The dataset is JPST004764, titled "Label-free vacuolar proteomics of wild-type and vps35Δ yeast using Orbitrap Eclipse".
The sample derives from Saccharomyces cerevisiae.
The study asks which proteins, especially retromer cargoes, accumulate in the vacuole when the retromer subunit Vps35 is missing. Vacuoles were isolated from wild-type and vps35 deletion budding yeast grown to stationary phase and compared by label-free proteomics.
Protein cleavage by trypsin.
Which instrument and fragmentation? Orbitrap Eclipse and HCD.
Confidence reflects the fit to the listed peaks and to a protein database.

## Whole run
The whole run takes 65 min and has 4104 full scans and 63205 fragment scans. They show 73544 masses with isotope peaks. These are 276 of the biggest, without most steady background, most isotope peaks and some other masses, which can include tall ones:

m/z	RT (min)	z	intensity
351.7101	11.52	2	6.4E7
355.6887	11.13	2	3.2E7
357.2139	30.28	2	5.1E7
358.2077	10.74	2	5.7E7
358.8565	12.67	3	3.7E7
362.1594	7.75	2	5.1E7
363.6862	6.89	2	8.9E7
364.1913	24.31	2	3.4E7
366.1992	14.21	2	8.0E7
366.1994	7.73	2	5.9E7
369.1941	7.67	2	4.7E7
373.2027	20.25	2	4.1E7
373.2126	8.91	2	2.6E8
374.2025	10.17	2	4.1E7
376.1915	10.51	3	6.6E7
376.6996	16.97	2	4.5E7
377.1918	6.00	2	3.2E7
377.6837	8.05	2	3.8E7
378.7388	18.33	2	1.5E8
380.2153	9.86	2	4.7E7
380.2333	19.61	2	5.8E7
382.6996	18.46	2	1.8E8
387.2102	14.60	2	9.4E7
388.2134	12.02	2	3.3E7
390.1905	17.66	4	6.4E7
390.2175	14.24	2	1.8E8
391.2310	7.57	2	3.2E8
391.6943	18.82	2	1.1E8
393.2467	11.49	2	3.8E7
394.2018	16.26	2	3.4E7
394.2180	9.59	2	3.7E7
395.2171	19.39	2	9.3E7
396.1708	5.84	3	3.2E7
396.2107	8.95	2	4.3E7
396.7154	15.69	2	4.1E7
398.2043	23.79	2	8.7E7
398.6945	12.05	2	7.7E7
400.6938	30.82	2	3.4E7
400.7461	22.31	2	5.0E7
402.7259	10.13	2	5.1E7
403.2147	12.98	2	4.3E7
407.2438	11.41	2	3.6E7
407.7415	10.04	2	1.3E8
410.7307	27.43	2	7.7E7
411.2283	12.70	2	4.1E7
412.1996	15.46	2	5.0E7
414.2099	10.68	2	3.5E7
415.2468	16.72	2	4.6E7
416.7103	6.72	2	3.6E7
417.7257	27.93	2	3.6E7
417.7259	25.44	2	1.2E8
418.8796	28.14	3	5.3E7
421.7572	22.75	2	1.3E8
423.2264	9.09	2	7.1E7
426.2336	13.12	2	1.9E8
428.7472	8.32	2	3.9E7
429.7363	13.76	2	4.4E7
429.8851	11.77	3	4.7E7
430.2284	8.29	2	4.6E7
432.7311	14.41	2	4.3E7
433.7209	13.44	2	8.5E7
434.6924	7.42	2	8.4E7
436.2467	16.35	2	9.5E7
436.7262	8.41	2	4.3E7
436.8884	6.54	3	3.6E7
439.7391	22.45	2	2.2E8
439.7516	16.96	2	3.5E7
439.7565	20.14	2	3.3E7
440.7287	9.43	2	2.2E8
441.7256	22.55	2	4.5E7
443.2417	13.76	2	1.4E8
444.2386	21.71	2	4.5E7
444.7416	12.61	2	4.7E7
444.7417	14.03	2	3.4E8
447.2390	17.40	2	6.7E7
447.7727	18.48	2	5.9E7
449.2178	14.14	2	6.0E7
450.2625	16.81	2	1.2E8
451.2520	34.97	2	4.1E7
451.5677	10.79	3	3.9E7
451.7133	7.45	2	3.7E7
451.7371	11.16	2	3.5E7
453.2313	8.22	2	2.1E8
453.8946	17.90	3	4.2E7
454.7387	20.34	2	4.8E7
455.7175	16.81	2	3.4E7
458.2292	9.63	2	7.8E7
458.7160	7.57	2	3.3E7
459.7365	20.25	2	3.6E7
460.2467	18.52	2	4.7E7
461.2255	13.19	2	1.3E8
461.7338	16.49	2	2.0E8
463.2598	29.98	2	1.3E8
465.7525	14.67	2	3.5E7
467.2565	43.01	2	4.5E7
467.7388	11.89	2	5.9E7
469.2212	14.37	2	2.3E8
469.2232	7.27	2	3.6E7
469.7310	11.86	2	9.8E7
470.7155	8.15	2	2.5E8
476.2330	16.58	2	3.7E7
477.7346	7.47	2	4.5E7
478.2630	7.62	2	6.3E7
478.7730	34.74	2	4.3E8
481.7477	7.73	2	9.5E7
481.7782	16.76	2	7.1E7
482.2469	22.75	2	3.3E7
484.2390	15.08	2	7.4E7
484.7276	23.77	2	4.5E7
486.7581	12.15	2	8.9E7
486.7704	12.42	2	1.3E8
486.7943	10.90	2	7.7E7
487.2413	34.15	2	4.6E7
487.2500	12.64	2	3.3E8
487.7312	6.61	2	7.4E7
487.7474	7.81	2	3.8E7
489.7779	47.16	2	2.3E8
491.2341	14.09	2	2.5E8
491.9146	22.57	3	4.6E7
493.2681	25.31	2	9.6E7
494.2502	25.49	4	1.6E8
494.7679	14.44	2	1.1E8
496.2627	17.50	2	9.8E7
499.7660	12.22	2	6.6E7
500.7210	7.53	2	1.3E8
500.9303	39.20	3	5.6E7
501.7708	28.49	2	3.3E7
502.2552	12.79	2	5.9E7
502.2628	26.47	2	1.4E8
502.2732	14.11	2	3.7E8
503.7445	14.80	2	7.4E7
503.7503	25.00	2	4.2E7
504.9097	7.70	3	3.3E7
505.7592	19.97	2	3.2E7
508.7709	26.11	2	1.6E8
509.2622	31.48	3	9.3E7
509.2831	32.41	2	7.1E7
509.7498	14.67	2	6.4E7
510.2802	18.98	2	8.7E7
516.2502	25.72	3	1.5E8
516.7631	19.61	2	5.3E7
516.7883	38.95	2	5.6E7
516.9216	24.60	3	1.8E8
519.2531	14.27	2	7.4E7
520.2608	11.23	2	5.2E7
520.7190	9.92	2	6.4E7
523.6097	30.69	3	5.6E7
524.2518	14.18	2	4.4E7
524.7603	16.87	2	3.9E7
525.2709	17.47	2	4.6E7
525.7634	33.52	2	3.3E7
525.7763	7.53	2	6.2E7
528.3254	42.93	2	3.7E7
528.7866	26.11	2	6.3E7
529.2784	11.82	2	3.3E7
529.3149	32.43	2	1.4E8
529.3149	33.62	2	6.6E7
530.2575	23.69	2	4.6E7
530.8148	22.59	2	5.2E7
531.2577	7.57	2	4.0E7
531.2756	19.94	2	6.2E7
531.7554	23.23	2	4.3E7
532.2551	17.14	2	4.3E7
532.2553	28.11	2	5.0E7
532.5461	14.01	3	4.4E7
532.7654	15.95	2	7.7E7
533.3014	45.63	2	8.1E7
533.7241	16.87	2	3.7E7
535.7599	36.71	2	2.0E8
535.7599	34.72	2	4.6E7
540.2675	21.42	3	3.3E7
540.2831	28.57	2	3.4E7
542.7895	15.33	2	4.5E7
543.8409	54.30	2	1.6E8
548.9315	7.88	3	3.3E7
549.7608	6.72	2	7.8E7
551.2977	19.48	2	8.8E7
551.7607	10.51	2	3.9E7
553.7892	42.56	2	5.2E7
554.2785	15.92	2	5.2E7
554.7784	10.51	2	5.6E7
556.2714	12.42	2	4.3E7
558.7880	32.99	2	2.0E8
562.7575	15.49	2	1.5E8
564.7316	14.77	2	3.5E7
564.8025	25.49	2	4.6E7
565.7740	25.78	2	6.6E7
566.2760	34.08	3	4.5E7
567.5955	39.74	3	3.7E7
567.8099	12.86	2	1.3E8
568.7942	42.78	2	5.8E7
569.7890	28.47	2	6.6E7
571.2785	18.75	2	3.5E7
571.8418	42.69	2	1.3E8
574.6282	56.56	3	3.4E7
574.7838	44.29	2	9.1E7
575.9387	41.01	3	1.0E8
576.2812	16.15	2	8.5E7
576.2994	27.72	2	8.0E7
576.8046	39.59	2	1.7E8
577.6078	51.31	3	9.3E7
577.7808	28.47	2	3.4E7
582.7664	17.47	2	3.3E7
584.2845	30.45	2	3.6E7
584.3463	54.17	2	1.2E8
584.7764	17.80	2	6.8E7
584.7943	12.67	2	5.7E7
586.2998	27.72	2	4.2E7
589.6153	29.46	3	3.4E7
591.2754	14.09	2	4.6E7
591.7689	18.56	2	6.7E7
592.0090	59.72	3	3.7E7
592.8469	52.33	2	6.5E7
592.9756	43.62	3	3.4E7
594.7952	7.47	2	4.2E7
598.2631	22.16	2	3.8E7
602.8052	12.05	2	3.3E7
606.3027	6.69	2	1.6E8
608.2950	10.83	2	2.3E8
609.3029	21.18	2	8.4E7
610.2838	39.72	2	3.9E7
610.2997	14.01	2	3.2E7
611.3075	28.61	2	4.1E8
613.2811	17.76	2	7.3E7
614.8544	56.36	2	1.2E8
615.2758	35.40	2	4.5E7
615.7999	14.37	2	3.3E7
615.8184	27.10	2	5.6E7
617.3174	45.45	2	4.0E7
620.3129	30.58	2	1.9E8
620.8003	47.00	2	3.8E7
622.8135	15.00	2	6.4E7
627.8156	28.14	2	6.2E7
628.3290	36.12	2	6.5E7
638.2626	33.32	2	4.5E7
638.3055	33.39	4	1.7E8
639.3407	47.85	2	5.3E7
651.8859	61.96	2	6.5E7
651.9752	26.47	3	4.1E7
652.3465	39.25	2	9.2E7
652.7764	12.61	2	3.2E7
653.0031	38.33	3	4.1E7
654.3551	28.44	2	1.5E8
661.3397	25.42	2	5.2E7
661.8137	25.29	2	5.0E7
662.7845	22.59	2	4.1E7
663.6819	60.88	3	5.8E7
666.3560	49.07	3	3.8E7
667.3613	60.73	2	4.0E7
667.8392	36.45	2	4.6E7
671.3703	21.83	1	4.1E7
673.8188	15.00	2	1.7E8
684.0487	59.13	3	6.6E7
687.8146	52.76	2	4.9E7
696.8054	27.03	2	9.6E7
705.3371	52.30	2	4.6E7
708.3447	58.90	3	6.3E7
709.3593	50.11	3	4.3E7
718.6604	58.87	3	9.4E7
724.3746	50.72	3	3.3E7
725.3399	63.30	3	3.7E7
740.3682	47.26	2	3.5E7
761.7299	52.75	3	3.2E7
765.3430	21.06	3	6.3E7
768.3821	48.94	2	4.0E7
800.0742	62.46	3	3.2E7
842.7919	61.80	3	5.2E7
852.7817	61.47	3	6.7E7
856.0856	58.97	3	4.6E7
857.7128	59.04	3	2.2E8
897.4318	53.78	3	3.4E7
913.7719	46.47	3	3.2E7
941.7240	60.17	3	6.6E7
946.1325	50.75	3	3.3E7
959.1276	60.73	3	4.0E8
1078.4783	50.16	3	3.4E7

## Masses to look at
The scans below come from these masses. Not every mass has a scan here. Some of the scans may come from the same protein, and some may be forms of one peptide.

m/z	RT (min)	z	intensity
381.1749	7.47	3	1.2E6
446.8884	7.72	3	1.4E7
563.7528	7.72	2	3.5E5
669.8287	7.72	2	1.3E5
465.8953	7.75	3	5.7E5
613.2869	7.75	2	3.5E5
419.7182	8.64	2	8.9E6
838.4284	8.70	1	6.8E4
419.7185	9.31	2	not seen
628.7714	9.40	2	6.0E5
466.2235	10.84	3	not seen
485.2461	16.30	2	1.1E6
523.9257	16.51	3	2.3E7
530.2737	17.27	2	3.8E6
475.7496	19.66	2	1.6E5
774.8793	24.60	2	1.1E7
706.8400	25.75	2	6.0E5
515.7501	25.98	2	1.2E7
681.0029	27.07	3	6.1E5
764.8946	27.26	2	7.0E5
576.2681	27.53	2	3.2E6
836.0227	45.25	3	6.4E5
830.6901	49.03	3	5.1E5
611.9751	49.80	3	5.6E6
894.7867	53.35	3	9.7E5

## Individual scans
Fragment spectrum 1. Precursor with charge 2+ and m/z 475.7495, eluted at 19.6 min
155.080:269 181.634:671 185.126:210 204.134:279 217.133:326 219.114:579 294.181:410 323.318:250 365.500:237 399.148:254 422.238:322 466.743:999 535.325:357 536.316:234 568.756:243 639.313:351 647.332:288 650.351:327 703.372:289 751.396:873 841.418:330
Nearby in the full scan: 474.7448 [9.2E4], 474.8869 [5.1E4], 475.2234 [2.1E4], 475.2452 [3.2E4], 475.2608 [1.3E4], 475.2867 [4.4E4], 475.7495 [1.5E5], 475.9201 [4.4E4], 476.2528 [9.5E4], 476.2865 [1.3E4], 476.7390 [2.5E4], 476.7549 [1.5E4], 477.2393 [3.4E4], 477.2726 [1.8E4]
Hits: {"QATDLQFK": 0.99}
Protein: Protein SSO1 (SSO1, P32867)
Marked peaks: {"466.743": "parent-H2O^2+", "751.396": "y6", "294.181": "y2", "535.325": "y4", "639.313": "b6-H2O", "650.351": "y5", "422.238": "y3", "399.148": "b4-NH3"}

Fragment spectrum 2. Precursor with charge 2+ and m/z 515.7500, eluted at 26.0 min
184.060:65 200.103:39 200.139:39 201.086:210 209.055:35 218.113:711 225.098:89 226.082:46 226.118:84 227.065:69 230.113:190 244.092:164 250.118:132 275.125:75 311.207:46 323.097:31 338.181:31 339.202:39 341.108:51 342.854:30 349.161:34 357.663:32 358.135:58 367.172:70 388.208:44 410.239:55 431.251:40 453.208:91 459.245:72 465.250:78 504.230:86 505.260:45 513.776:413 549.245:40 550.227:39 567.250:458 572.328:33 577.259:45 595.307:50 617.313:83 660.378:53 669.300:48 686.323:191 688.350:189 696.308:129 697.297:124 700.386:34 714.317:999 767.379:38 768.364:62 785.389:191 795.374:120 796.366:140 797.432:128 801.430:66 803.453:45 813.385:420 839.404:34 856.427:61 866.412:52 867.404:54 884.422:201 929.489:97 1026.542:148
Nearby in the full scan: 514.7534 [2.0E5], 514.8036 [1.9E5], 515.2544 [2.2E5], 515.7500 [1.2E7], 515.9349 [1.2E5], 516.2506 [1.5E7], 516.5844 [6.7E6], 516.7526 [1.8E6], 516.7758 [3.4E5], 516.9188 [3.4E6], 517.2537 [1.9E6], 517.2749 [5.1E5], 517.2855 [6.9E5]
Hits: {"HSLDNFVAQ": 0.99}
Protein: Protein SSO1 (SSO1, P32867)
Marked peaks: {"714.317": "b6", "218.113": "y2", "567.250": "b5", "813.385": "b7", "201.086": "y2-NH3", "884.422": "b8", "686.323": "a6", "785.389": "a7", "796.366": "b7-NH3", "696.308": "b6-H2O", "697.297": "b6-NH3", "795.374": "b7-H2O", "453.208": "b4", "225.098": "b2", "275.125": "b5-H2O^2+", "856.427": "a8", "867.404": "b8-NH3", "866.412": "b8-H2O", "549.245": "b5-H2O", "200.103": "y2-H2O", "550.227": "b5-NH3", "357.663": "b6^2+", "338.181": "b3"}

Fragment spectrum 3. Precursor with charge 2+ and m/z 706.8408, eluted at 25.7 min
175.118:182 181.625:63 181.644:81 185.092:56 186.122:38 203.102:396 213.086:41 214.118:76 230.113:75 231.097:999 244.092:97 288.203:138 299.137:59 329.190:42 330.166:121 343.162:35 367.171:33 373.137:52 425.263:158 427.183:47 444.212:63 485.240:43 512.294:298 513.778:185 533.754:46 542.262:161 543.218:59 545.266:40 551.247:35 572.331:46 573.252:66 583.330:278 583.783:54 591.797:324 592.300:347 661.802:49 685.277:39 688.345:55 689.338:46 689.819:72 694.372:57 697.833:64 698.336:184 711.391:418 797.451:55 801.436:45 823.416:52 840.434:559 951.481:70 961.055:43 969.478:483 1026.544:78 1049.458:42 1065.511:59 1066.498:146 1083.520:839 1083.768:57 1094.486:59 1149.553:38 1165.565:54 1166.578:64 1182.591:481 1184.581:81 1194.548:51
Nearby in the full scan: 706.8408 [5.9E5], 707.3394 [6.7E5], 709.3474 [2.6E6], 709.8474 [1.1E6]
Hits: {"TEVNEEQASHLR": 0.99}
Protein: Protein SSO1 (SSO1, P32867)
Marked peaks: {"231.097": "b2", "1083.520": "y9", "840.434": "y7", "969.478": "y8", "1182.591": "y10", "711.391": "y6", "203.102": "a2", "592.300": "y10^2+ isotope", "591.797": "y10^2+", "512.294": "y4", "583.330": "y5", "698.336": "parent-NH3^2+", "175.118": "y1", "542.262": "y9^2+", "425.263": "y3", "1066.498": "y9-NH3", "288.203": "y2", "330.166": "b3", "244.092": "int. NE", "214.118": "int. VN", "573.252": "b5", "697.833": "parent-H2O^2+", "1166.578": "y10-NH3 isotope", "444.212": "b4", "1065.511": "y9-H2O", "1165.565": "y10-NH3", "373.137": "int. NEE", "427.183": "b4-NH3", "533.754": "y9-NH3^2+", "485.240": "y8^2+", "213.086": "b2-H2O", "186.122": "int. VN-CO", "343.162": "int. EVN"}

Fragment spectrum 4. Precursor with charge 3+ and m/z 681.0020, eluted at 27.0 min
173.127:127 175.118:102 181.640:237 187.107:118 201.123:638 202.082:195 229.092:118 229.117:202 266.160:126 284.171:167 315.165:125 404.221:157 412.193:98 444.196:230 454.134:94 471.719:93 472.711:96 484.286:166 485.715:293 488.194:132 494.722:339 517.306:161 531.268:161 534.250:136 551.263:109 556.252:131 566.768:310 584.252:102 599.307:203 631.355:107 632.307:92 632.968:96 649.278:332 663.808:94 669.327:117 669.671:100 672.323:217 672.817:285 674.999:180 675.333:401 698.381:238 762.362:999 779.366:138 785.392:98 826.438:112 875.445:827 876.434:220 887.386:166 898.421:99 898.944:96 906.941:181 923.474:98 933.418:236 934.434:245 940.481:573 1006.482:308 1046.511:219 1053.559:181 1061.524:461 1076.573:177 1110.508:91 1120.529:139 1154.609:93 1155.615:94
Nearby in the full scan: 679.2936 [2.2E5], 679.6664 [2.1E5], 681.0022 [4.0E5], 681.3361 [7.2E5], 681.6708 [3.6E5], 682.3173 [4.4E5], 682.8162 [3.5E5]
Hits: {"DLDKYDHTINQVDSLHK": 0.99}
Protein: Protein SSO1 (SSO1, P32867)
Marked peaks: {"201.123": "a2", "940.481": "y8", "675.333": "parent-NH3^3+", "494.722": "b8^2+", "485.715": "b8-H2O^2+", "698.381": "y6", "444.196": "b7^2+", "599.307": "y5", "229.117": "b2", "906.941": "y15^2+", "1053.559": "y9", "674.999": "parent-H2O^3+", "284.171": "y2", "484.286": "y4", "887.386": "b7", "779.366": "b13^2+", "266.160": "y2-H2O", "826.438": "y7", "551.263": "b9^2+", "898.421": "y15-NH3^2+", "785.392": "y13^2+", "1155.615": "y10 isotope", "663.808": "b11-NH3^2+", "1154.609": "y10"}

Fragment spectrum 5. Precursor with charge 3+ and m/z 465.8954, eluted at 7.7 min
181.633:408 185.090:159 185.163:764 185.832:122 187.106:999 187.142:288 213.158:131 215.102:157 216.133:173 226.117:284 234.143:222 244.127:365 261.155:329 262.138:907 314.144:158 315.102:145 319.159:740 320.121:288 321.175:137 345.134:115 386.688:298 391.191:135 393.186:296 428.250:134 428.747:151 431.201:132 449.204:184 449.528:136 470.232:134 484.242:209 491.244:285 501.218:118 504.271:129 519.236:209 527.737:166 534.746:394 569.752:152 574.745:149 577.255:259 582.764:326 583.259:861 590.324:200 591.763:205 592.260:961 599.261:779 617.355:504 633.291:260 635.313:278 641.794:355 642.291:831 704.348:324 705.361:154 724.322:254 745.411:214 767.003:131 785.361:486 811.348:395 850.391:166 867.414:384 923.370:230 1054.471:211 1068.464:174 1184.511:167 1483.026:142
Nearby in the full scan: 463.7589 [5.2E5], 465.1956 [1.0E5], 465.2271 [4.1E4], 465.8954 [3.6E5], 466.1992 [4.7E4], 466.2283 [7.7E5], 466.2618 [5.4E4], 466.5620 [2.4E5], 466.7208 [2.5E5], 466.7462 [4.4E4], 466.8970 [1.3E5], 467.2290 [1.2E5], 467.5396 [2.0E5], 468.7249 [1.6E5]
Hits: {"IVDSNYK[Carbamidomethyl]EENK": 0.75, "something unlisted": 0.25}
Protein: Protein SSO1 (SSO1, P32867), if the peptide is right
Marked peaks: {"592.260": "y9^2+", "583.259": "y9-H2O^2+", "185.163": "a2", "534.746": "y8^2+", "867.414": "y6", "244.127": "y2-NH3", "641.794": "y10^2+", "261.155": "y2", "704.348": "y5", "519.236": "y4", "850.391": "y6-NH3", "213.158": "b2"}

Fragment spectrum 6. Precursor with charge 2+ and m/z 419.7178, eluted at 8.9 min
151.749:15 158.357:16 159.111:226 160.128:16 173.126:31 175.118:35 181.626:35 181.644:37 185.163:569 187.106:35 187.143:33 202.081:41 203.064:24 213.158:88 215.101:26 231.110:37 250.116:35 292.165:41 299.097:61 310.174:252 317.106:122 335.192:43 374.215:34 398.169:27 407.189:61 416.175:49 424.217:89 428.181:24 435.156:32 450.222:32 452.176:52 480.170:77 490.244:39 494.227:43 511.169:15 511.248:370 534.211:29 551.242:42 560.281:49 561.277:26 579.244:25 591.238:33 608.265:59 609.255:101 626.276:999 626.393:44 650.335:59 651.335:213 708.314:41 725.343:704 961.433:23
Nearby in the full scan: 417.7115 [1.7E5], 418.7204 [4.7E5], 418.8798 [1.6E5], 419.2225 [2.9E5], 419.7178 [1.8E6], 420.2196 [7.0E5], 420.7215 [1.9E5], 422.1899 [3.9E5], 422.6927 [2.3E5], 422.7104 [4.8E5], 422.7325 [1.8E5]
Hits: {"IVDSNYK": 0.99}
Protein: Protein SSO1 (SSO1, P32867)
Marked peaks: {"626.276": "y5", "725.343": "y6", "185.163": "a2", "511.248": "y4", "310.174": "y2", "317.106": "int. DSN", "609.255": "y5-NH3", "424.217": "y3", "213.158": "b2", "480.170": "int. DSNY", "299.097": "int. DSN-H2O", "407.189": "y3-NH3", "608.265": "y5-H2O", "416.175": "int. VDSN", "494.227": "y4-NH3", "708.314": "y6-NH3", "202.081": "int. SN", "292.165": "y2-H2O", "187.106": "int. VD-CO", "215.101": "int. VD", "203.064": "int. DS"}

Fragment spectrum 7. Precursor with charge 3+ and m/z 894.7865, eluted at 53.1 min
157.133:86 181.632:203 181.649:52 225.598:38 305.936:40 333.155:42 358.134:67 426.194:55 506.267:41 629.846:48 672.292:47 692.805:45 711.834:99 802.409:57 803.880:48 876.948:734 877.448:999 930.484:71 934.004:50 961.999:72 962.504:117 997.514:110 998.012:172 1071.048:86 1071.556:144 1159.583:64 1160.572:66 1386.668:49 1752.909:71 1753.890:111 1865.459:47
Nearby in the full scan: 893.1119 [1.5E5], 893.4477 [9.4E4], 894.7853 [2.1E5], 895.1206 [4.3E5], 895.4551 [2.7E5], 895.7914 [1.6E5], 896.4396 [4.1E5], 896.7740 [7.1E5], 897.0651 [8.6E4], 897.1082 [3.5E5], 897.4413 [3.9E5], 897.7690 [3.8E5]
Hits: {"AIGDNAFAGLPPTAQVAHQEAEYLAK": 0.60, "something unlisted": 0.40}
Protein: Rotenone-insensitive NADH-ubiquinone oxidoreductase, mitochondrial (NDI1, P32340), if the peptide is right
Marked peaks: {"877.448": "y16^2+ isotope", "876.948": "y16^2+", "998.012": "y19^2+ isotope", "1071.556": "y20^2+ isotope", "962.504": "y18^2+ isotope", "997.514": "y19^2+", "157.133": "a2", "1071.048": "y20^2+", "961.999": "y18^2+", "1752.909": "y16", "930.484": "b10", "358.134": "int. GDNA", "1159.583": "y10", "672.292": "b7-NH3", "333.155": "int. NAF"}

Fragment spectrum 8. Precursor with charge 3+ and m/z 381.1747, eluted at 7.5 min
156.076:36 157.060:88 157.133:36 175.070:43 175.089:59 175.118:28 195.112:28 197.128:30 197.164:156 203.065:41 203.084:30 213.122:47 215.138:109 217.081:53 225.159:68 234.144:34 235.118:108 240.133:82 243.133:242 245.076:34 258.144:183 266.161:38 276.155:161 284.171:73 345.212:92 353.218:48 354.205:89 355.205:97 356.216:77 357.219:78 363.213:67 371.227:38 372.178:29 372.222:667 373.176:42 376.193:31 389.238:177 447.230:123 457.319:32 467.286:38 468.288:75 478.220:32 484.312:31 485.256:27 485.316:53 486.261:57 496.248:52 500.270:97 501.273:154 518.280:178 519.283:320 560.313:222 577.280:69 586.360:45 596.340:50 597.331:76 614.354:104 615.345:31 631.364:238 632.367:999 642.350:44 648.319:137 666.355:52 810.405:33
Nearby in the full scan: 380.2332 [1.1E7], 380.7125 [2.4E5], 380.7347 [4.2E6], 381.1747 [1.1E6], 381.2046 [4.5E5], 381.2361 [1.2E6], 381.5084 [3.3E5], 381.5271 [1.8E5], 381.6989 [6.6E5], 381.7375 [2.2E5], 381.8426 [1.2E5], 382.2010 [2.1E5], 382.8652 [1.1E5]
Hits: {"SDEGSGLDPHK": 0.75, "something unlisted": 0.25}
Protein: Congo red hypersensitive protein 2 (UTR2, P32623), if the peptide is right
Marked peaks: {"284.171": "y2", "363.213": "y3-H2O", "666.355": "y6", "496.248": "y4", "175.070": "a2", "203.065": "b2", "266.161": "y2-H2O", "810.405": "y8"}

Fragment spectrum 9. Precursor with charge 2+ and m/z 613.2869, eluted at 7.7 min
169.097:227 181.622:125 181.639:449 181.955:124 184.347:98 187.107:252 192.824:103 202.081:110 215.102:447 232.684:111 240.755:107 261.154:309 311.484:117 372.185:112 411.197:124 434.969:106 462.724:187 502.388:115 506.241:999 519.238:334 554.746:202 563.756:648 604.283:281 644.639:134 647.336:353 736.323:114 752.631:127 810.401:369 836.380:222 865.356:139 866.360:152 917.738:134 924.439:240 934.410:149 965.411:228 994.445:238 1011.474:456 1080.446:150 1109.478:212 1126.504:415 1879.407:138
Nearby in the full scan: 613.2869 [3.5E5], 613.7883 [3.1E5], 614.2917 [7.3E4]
Hits: {"VDSNYKEENK": 0.99}
Protein: Protein SSO1 (SSO1, P32867)
Marked peaks: {"506.241": "y8^2+", "563.756": "y9^2+", "1011.474": "y8", "215.102": "b2", "1126.504": "y9", "810.401": "y6", "647.336": "y5", "519.238": "y4", "261.154": "y2", "604.283": "parent-H2O^2+", "187.107": "a2", "924.439": "y7", "994.445": "y8-NH3", "965.411": "b8", "836.380": "b7", "1109.478": "y9-NH3", "554.746": "y9-H2O^2+", "462.724": "y7^2+", "372.185": "y3-H2O", "202.081": "int. SN"}

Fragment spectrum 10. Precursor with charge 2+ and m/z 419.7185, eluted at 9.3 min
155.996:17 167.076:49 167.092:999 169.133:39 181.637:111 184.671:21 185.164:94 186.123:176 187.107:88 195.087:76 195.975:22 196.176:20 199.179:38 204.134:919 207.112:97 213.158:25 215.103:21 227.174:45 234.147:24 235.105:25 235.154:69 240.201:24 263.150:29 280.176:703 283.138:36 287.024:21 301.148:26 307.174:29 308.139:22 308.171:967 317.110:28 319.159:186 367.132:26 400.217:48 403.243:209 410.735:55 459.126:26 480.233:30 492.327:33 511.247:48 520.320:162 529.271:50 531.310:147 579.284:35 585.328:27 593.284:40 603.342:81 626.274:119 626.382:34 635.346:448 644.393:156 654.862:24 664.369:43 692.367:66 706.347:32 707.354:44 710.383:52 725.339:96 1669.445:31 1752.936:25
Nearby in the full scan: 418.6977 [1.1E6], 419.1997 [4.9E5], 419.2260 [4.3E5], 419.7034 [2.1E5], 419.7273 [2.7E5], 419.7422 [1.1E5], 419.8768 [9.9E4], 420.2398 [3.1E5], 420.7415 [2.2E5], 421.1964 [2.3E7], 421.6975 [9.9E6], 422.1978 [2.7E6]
Same precursor as scan 6 and at about the same time. Recurring here: scan 6's b2, y4, y5 and y6.
Hits: {"IVDSNYK": 0.90}
Protein: Protein SSO1 (SSO1, P32867)
Marked peaks: {"626.274": "y5", "725.339": "y6", "185.164": "a2", "511.247": "y4", "213.158": "b2"}

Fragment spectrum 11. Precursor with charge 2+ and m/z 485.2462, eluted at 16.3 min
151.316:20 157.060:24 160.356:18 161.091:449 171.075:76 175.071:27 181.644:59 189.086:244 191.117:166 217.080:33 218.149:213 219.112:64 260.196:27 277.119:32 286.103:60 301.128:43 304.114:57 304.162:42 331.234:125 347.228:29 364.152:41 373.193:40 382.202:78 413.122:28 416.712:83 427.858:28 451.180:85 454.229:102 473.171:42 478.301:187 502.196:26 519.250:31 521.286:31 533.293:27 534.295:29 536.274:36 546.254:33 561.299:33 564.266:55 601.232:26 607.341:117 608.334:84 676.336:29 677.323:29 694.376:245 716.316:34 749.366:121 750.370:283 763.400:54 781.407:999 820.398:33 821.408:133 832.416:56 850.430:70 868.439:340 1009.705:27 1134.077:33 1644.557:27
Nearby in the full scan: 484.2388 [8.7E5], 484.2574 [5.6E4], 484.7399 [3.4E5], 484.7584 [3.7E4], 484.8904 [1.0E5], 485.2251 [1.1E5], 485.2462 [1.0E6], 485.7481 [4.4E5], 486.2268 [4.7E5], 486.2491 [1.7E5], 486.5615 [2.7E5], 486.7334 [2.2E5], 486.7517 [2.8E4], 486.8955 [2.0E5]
Hits: {"TSSSEFLAK": 0.99}
Protein: Congo red hypersensitive protein 2 (UTR2, P32623)
Marked peaks: {"781.407": "y7", "161.091": "a2", "868.439": "y8", "694.376": "y6", "189.086": "b2", "218.149": "y2", "478.301": "y4", "331.234": "y3", "607.341": "y5", "451.180": "int. SSEF", "382.202": "y7-H2O^2+", "171.075": "b2-H2O", "850.430": "y8-H2O", "286.103": "int. SSE-H2O", "304.114": "int. SSE", "763.400": "y7-H2O", "364.152": "int. SEF", "217.080": "int. SE", "277.119": "int. EF", "175.071": "int. SS", "157.060": "int. SS-H2O"}

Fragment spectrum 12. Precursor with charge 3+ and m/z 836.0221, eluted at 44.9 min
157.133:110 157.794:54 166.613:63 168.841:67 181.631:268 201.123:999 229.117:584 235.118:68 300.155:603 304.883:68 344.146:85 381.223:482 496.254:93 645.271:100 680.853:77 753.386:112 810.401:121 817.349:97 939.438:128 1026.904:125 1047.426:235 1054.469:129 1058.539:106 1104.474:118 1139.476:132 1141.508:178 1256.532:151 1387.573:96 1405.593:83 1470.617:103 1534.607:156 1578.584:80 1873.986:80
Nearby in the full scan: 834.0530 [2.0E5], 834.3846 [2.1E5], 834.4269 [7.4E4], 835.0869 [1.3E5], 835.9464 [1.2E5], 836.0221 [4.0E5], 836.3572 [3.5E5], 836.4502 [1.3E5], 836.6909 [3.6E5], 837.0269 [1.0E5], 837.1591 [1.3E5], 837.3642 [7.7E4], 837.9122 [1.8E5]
Hits: {"DIAITDDEVM[Oxidation]MDSDEGSGLDPHK": 0.90, "DIAITDDEVMM[Oxidation]DSDEGSGLDPHK": 0.10}
Too few site-determining ions to place the modification firmly.
Protein: Congo red hypersensitive protein 2 (UTR2, P32623)
Marked peaks (top candidate): {"201.123": "a2", "300.155": "b3", "229.117": "b2", "381.223": "y3", "1047.426": "y19^2+", "1141.508": "y11", "1534.607": "y14", "1256.532": "y12", "1139.476": "y21^2+", "1054.469": "y10", "939.438": "y9", "810.401": "y8", "753.386": "y7", "1470.617": "y14-CH4SO", "817.349": "y15^2+", "1387.573": "y13", "496.254": "y4", "344.146": "int. DEV", "235.118": "int. PH"}

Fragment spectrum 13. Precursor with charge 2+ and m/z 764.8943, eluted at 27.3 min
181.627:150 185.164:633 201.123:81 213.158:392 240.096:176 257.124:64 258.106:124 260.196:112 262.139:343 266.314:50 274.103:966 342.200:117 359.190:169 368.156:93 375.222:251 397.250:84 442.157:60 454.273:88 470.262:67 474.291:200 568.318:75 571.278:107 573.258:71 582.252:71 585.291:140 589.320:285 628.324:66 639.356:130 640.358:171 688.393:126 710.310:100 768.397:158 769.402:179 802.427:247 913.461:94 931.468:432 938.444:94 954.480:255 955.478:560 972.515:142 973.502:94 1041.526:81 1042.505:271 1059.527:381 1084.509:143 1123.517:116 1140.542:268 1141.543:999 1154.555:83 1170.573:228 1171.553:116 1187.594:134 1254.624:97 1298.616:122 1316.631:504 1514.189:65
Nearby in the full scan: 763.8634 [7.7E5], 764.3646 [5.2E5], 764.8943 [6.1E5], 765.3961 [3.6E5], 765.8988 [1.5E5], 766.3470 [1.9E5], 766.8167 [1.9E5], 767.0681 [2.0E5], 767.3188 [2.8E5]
Hits: {"VIEQQENVDVIDK": 0.99}
Protein: Protein SSO1 (SSO1, P32867) (or a close relative)
Marked peaks: {"185.164": "a2", "1316.631": "y11", "931.468": "y8", "213.158": "b2", "1059.527": "y9", "262.139": "y2", "589.320": "y5", "1042.505": "y9-NH3", "375.222": "y3", "802.427": "y7", "1170.573": "y10-NH3", "474.291": "y4", "240.096": "int. EQ-H2O", "585.291": "y10-H2O^2+", "1187.594": "y10", "688.393": "y6", "258.106": "int. EQ", "1298.616": "y11-H2O", "342.200": "b3", "913.461": "y8-H2O", "1154.555": "b10", "1041.526": "y9-H2O", "470.262": "b4", "257.124": "int. QQ"}

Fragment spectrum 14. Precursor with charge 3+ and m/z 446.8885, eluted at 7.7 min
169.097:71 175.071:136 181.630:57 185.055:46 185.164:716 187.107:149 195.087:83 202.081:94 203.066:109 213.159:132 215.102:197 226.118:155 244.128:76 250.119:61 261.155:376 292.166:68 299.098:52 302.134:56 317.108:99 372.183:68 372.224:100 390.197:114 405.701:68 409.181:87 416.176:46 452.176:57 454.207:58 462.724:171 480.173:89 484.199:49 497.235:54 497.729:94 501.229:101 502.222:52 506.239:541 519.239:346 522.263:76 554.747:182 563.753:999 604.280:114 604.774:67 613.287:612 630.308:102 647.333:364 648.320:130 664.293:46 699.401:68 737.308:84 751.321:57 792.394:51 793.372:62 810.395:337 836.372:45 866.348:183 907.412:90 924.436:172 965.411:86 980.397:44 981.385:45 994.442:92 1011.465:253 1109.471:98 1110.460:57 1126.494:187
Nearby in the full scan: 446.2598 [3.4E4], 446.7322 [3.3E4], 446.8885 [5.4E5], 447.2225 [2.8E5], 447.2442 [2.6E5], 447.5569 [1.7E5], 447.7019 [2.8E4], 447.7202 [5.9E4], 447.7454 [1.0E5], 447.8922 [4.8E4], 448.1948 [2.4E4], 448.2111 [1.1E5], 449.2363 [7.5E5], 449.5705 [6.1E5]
Relative to scan 9, this peptide measures about 113.08 Da heavier. The two peak together, so the shorter may have broken off the longer in the ion source. The peaks in common include scan 9's y5, y6, y7, y7^2+, y8, y8^2+, y9 and y9^2+.
Hits: {"IVDSNYKEENK": 0.99}
Protein: Protein SSO1 (SSO1, P32867)
Marked peaks: {"563.753": "y9^2+", "185.164": "a2", "613.287": "y10^2+", "506.239": "y8^2+", "261.155": "y2", "647.333": "y5", "519.239": "y4", "810.395": "y6", "1011.465": "y8", "215.102": "int. VD", "1126.494": "y9", "554.747": "y9-H2O^2+", "924.436": "y7", "462.724": "y7^2+", "187.107": "int. VD-CO", "175.071": "int. DS-CO", "213.159": "b2", "604.280": "y10-H2O^2+", "390.197": "y3", "203.066": "int. DS", "630.308": "y5-NH3", "501.229": "y4-H2O", "317.108": "int. DSN", "1109.471": "y9-NH3", "202.081": "int. SN", "497.729": "y8-NH3^2+", "994.442": "y8-NH3", "907.412": "y7-NH3", "480.173": "int. DSNY", "244.128": "y2-NH3", "405.701": "y6^2+", "372.183": "y3-H2O", "292.166": "int. YK", "604.774": "y10-NH3^2+", "793.372": "y6-NH3", "454.207": "y7-NH3^2+", "302.134": "int. VDS", "497.235": "y8-H2O^2+", "299.098": "int. DSN-H2O", "792.394": "y6-H2O", "416.176": "int. VDSN", "185.055": "int. DS-H2O"}
Likely co-fragmented peptide: GHDVIPQK (2+), giving b2 195.087, y3 372.224, b4 409.181, b5 522.263, y6 699.401

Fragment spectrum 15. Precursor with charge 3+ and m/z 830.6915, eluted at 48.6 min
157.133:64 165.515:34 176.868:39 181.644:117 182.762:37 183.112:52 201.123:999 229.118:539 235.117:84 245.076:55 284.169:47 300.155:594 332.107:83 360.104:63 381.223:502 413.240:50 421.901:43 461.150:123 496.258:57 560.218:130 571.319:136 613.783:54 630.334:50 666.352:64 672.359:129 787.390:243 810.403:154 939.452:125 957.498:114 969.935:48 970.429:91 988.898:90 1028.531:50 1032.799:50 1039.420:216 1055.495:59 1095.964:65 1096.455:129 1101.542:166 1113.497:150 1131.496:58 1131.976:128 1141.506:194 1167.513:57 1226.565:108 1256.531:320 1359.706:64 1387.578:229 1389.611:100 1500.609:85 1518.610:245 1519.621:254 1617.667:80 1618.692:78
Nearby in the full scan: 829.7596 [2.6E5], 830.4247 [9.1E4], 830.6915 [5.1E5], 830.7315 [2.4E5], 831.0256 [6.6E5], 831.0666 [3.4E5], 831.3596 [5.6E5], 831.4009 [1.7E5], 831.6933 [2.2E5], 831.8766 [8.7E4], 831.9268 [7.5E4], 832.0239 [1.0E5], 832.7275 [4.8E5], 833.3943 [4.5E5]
Against scan 12, this peptide measures about 15.99 Da lighter. Recurring here: scan 12's b3, y3, y4, y8, y9, y11, y12 and y13. Moved by the same mass, divided by the ion's charge: that scan's y14 to 1518.610, y19^2+ to 1039.420, y21^2+ to 1131.496.
Hits: {"DIAITDDEVMMDSDEGSGLDPHK": 0.99}
Protein: Congo red hypersensitive protein 2 (UTR2, P32623)
Marked peaks: {"201.123": "a2", "300.155": "b3", "229.118": "b2", "381.223": "y3", "1256.531": "y12", "1519.621": "y14 isotope", "1518.610": "y14", "1387.578": "y13", "1039.420": "y19^2+", "1141.506": "y11", "810.403": "y8", "939.452": "y9", "461.150": "int. TDDE", "988.898": "y18^2+", "1500.609": "y14-H2O", "235.117": "int. PH", "332.107": "int. TDD", "1617.667": "y15", "1095.964": "y20^2+", "666.352": "y6", "360.104": "int. DDE", "1131.496": "y21^2+", "496.258": "y4", "245.076": "int. DE", "413.240": "b4", "284.169": "y2"}

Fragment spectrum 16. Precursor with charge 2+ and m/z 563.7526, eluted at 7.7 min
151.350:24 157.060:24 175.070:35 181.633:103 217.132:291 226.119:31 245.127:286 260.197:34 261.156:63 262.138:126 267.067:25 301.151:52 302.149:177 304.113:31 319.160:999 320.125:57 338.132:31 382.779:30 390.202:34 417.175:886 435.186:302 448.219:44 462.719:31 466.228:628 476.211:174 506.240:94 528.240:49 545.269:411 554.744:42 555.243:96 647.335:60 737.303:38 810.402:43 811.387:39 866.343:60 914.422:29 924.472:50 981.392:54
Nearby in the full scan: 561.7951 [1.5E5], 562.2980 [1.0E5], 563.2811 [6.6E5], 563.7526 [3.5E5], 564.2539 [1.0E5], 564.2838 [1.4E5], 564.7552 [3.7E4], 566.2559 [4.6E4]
Relative to scan 9, this peptide measures about 99.07 Da lighter. The two peak together, so the shorter may have broken off the longer in the ion source. The peaks in common include that scan's y2, y5, y6, y7^2+ and y8^2+. Moved by the same mass: that scan's b7 to 737.303 (b6 here), b8 to 866.343 (b7 here).
Hits: {"DSNYKEENK": 0.90}
Protein: Protein SSO1 (SSO1, P32867)
Marked peaks: {"555.243": "parent-NH3^2+", "506.240": "y8^2+", "261.156": "y2", "647.335": "y5", "866.343": "b7", "810.402": "y6", "554.744": "parent-H2O^2+", "737.303": "b6", "175.070": "a2", "390.202": "y3", "462.719": "y7^2+"}

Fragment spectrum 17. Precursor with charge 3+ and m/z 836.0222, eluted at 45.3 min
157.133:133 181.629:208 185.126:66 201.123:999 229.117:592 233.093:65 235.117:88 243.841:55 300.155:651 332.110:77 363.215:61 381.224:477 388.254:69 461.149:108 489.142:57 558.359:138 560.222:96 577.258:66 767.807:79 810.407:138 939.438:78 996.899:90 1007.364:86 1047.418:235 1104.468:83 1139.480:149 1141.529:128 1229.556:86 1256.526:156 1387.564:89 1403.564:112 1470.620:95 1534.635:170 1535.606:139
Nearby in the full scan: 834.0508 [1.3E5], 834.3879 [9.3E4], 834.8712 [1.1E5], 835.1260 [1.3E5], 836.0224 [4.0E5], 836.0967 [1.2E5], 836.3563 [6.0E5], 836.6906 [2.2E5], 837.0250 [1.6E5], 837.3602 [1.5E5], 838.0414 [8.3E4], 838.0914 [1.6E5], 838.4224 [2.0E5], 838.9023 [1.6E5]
Same precursor as scan 12 and at about the same time. A modification may sit on another residue here, which would move the fragments between the two sites. Shared peaks include scan 12's y3, y8, y9, y11, y12, y14, y19^2+ and y21^2+.
Hits: {"DIAITDDEVMM[Oxidation]DSDEGSGLDPHK": 0.55, "DIAITDDEVM[Oxidation]MDSDEGSGLDPHK": 0.45}
Too few site-determining ions to place the modification firmly.
Protein: Congo red hypersensitive protein 2 (UTR2, P32623)
Marked peaks (top candidate): {"201.123": "a2", "300.155": "b3", "229.117": "b2", "381.224": "y3", "1047.418": "y19^2+", "1534.635": "y14", "1256.526": "y12", "1139.480": "y21^2+", "810.407": "y8", "157.133": "int. IA-CO", "1141.529": "y11", "1403.564": "y13", "461.149": "int. TDDE", "1470.620": "y14-CH4SO", "996.899": "y18^2+", "235.117": "int. PH", "767.807": "y14^2+", "939.438": "y9", "332.110": "int. TDD", "185.126": "int. IA", "363.215": "y3-H2O"}

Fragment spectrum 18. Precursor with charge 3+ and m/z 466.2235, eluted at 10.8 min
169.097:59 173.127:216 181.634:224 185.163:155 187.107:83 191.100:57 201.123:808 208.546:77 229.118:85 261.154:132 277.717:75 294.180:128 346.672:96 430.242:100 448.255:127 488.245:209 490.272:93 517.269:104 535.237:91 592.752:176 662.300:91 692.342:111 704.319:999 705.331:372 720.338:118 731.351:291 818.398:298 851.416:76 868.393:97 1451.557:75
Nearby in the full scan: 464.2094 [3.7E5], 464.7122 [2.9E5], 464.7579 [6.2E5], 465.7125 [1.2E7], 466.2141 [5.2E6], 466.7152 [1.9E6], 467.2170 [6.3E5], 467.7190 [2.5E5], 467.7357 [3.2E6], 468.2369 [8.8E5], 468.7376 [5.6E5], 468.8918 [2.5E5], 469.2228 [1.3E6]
Compared with scan 14, this peptide measures about 58.01 Da heavier. The peaks in common include scan 14's y2. Shifted by that mass, divided by the ion's charge: that scan's y5 to 705.331, y6 to 868.393, y8^2+ to 535.237, y9^2+ to 592.752.
Hits: {"IVDSNYK[Carboxymethyl]EENK": 0.70, "something unlisted": 0.30}
Protein: Protein SSO1 (SSO1, P32867), if the peptide is right
Marked peaks: {"705.331": "y5", "592.752": "y9^2+", "185.163": "a2", "261.154": "y2", "868.393": "y6", "535.237": "y8^2+"}

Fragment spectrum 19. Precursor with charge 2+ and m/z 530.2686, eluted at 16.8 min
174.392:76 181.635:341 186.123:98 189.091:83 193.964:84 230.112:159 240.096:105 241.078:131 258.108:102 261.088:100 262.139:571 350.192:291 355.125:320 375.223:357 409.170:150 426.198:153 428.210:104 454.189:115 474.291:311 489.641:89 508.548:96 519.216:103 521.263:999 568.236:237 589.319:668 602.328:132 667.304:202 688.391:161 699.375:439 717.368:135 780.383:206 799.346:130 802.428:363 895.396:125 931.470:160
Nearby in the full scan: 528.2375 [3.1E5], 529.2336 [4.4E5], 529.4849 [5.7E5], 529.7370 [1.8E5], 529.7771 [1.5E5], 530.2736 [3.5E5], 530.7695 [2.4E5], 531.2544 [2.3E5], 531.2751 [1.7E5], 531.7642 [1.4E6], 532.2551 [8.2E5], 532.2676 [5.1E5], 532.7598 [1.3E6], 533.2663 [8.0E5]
Relative to scan 13, the neutral mass is about 469.25 Da lighter. Recurring here: scan 13's y2, y3, y4, y5, y6, y7 and y8.
Hits: {"QENVDVIDK": 0.99}
Protein: Protein SSO1 (SSO1, P32867) (or a close relative)
Marked peaks: {"521.263": "parent-H2O^2+", "589.319": "y5", "262.139": "y2", "802.428": "y7", "375.223": "y3", "355.125": "b3-NH3", "474.291": "y4", "568.236": "b5-H2O", "780.383": "b7-H2O", "667.304": "b6-H2O", "688.391": "y6", "931.470": "y8", "230.112": "a2", "241.078": "b2-NH3", "454.189": "b4-NH3", "240.096": "b2-H2O", "428.210": "int. NVDV", "258.108": "b2"}

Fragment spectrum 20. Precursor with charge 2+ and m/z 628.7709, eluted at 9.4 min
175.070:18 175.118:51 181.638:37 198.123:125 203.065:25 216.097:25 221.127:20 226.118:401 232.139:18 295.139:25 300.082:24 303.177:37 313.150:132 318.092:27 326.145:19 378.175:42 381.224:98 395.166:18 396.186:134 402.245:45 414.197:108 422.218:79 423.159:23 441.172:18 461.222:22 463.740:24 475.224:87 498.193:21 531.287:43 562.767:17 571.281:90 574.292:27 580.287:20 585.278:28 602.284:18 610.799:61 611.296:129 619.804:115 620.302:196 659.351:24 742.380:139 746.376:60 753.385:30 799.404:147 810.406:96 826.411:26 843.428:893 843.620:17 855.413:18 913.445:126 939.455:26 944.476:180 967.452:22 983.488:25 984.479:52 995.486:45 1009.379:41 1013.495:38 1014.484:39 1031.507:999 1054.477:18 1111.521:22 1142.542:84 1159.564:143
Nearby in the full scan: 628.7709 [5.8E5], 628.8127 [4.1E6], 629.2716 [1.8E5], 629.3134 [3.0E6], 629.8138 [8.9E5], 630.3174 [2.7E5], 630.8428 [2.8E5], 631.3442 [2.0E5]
Compared with scan 15, the neutral mass is about 1233.53 Da lighter. Recurring here: scan 15's y3, y8 and y9.
Hits: {"DSDEGSGLDPHK": 0.65, "something unlisted": 0.35}
Protein: Congo red hypersensitive protein 2 (UTR2, P32623), if the peptide is right
Marked peaks: {"381.224": "y3", "810.406": "y8", "753.385": "y7", "318.092": "b3", "939.455": "y9", "203.065": "b2", "300.082": "b3-H2O", "461.222": "y9-H2O^2+", "1054.477": "y10", "175.070": "a2"}

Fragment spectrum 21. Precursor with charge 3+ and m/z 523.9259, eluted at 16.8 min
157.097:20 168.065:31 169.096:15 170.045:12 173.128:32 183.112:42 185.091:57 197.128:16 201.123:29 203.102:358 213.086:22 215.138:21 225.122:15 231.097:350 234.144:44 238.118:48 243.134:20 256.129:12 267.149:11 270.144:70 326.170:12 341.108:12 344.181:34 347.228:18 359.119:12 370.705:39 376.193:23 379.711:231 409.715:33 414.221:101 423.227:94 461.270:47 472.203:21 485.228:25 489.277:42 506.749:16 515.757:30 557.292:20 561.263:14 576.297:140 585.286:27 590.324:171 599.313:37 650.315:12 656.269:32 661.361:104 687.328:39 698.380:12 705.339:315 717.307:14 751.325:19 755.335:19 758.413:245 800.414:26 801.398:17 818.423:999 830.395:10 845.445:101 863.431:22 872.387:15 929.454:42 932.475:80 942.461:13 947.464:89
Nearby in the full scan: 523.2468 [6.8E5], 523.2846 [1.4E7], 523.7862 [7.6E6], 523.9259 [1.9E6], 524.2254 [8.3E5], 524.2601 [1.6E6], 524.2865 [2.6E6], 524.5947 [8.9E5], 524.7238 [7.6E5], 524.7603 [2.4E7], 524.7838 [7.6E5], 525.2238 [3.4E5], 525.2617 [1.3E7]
Hits: {"YDHTINQVDSLHK": 0.60, "something unlisted": 0.40}
Protein: Protein SSO1 (SSO1, P32867), if the peptide is right
Marked peaks: {"599.313": "y5", "872.387": "b7", "698.380": "y6", "267.149": "y2-NH3"}
Likely co-fragmented peptide: LSSPATLNSR (2+), giving b2 201.123, y3 376.193, y4 489.277, b6 557.292, y5 590.324, y6 661.361, y7 758.413, y8 845.445, y9 932.475

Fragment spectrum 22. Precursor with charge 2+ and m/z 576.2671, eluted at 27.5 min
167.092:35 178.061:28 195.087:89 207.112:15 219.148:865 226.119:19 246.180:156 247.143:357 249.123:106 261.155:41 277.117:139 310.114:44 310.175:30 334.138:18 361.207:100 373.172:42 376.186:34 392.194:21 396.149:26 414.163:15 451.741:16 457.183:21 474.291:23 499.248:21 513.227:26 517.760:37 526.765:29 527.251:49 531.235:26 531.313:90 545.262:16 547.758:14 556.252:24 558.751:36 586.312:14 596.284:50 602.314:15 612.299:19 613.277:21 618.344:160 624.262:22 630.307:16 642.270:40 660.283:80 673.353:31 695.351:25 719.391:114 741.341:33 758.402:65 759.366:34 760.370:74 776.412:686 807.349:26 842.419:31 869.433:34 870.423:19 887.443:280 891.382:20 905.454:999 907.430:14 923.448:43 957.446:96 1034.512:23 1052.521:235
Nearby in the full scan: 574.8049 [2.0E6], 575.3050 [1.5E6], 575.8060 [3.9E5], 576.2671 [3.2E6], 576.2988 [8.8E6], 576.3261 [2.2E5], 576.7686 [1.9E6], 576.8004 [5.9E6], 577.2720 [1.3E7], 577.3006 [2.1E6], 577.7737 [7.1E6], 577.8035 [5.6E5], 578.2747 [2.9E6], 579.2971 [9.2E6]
Hits: {"GHDFVGFMNK": 0.90}
Protein: Protein SSO1 (SSO1, P32867)
Marked peaks: {"957.446": "y8", "195.087": "b2", "596.284": "y5", "310.114": "b3", "261.155": "y2", "167.092": "a2", "842.419": "y7", "695.351": "y6", "556.252": "b5", "457.183": "b4", "392.194": "y3", "891.382": "b8", "547.758": "y9^2+"}

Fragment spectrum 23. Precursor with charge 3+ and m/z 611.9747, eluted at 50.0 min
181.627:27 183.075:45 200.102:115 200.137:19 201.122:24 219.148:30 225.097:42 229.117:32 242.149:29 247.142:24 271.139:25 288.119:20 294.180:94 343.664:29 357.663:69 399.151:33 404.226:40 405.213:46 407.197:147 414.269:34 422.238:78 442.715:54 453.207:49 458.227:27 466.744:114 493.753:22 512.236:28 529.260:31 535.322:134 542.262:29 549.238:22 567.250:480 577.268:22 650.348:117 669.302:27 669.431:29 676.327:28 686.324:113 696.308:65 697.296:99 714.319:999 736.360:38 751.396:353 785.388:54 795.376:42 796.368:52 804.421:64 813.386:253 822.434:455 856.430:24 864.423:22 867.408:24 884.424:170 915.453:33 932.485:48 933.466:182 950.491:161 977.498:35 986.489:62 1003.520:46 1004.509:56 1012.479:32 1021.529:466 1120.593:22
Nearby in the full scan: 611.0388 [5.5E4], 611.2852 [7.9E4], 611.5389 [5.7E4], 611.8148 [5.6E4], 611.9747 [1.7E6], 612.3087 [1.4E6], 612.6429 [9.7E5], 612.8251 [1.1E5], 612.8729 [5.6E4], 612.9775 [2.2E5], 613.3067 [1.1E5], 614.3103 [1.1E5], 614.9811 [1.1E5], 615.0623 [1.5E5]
Against scan 2, the neutral mass is about 803.42 Da heavier. Recurring here: that scan's b2, b4, b5, b6, b6^2+, b7 and b8. Moved by the same mass: that scan's y2 to 1021.529 (y9 here).
Hits: {"HSLDNFVAQATDLQFK": 0.99}
Protein: Protein SSO1 (SSO1, P32867)
Marked peaks: {"714.319": "b6", "567.250": "b5", "1021.529": "y9", "822.434": "y7", "751.396": "y6", "813.386": "b7", "933.466": "y8-NH3", "884.424": "b8", "950.491": "y8", "407.197": "b7^2+", "535.322": "y4", "650.348": "y5", "200.102": "int. AQ", "466.744": "y8-H2O^2+", "686.324": "a6", "697.296": "b6-NH3", "294.180": "y2", "422.238": "y3", "357.663": "b6^2+", "696.308": "b6-H2O", "804.421": "y7-H2O", "1004.509": "y9-NH3", "442.715": "b8^2+", "785.388": "a7", "453.207": "b4", "932.485": "y8-H2O", "405.213": "y3-NH3", "1003.520": "y9-H2O", "225.097": "b2", "795.376": "b7-H2O", "404.226": "y3-H2O", "1012.479": "b9", "229.117": "int. LD", "219.148": "int. FV-CO", "542.262": "b10^2+", "242.149": "int. LQ", "271.139": "int. AQA", "856.430": "a8", "201.122": "int. SL", "247.142": "int. FV", "1120.593": "y10", "549.238": "b5-H2O", "288.119": "int. ATD"}

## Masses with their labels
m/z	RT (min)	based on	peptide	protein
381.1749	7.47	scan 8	SDEGSGLDPHK (uncertain)	UTR2, if the peptide is right
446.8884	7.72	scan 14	IVDSNYKEENK	SSO1
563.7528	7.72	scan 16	DSNYKEENK	SSO1
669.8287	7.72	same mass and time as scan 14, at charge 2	IVDSNYKEENK	SSO1
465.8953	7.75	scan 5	IVDSNYK[Carbamidomethyl]EENK (uncertain)	SSO1, if the peptide is right
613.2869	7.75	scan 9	VDSNYKEENK	SSO1
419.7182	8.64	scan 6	IVDSNYK	SSO1
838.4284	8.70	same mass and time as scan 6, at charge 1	IVDSNYK	SSO1
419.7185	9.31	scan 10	IVDSNYK	SSO1
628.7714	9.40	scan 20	DSDEGSGLDPHK (uncertain)	UTR2, if the peptide is right
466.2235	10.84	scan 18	IVDSNYK[Carboxymethyl]EENK (uncertain)	SSO1, if the peptide is right
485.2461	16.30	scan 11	TSSSEFLAK	UTR2
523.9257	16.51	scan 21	YDHTINQVDSLHK (uncertain)	SSO1, if the peptide is right
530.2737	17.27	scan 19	QENVDVIDK	SSO1 (or a close relative)
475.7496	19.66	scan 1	QATDLQFK	SSO1
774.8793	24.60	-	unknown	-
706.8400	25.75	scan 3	TEVNEEQASHLR	SSO1
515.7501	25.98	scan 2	HSLDNFVAQ	SSO1
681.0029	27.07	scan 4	DLDKYDHTINQVDSLHK	SSO1
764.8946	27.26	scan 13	VIEQQENVDVIDK	SSO1 (or a close relative)
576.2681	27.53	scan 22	GHDFVGFMNK	SSO1
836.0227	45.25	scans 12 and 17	DIAITDDEVM[Oxidation]MDSDEGSGLDPHK (site uncertain)	UTR2
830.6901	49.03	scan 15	DIAITDDEVMMDSDEGSGLDPHK	UTR2
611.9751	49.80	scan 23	HSLDNFVAQATDLQFK	SSO1
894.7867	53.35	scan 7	AIGDNAFAGLPPTAQVAHQEAEYLAK (uncertain)	NDI1, if the peptide is right

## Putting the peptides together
- Scans 1, 2, 3, 4, 6, 9, 10, 13, 14, 16, 19, 22 and 23: 12 peptides of Protein SSO1 (SSO1, P32867). These scans cover residues 30-39, 46-62, 66-93, 131-141 and 221-233 of its 290 residues. 2 of the peptides could also come from a close relative. Scans 5, 18 and 21 may belong here too.
- Scans 11, 12, 15 and 17: 2 peptides of Congo red hypersensitive protein 2 (UTR2, P32623). These scans cover residues 318-349 of its 467 residues. Scans 8 and 20 may belong here too.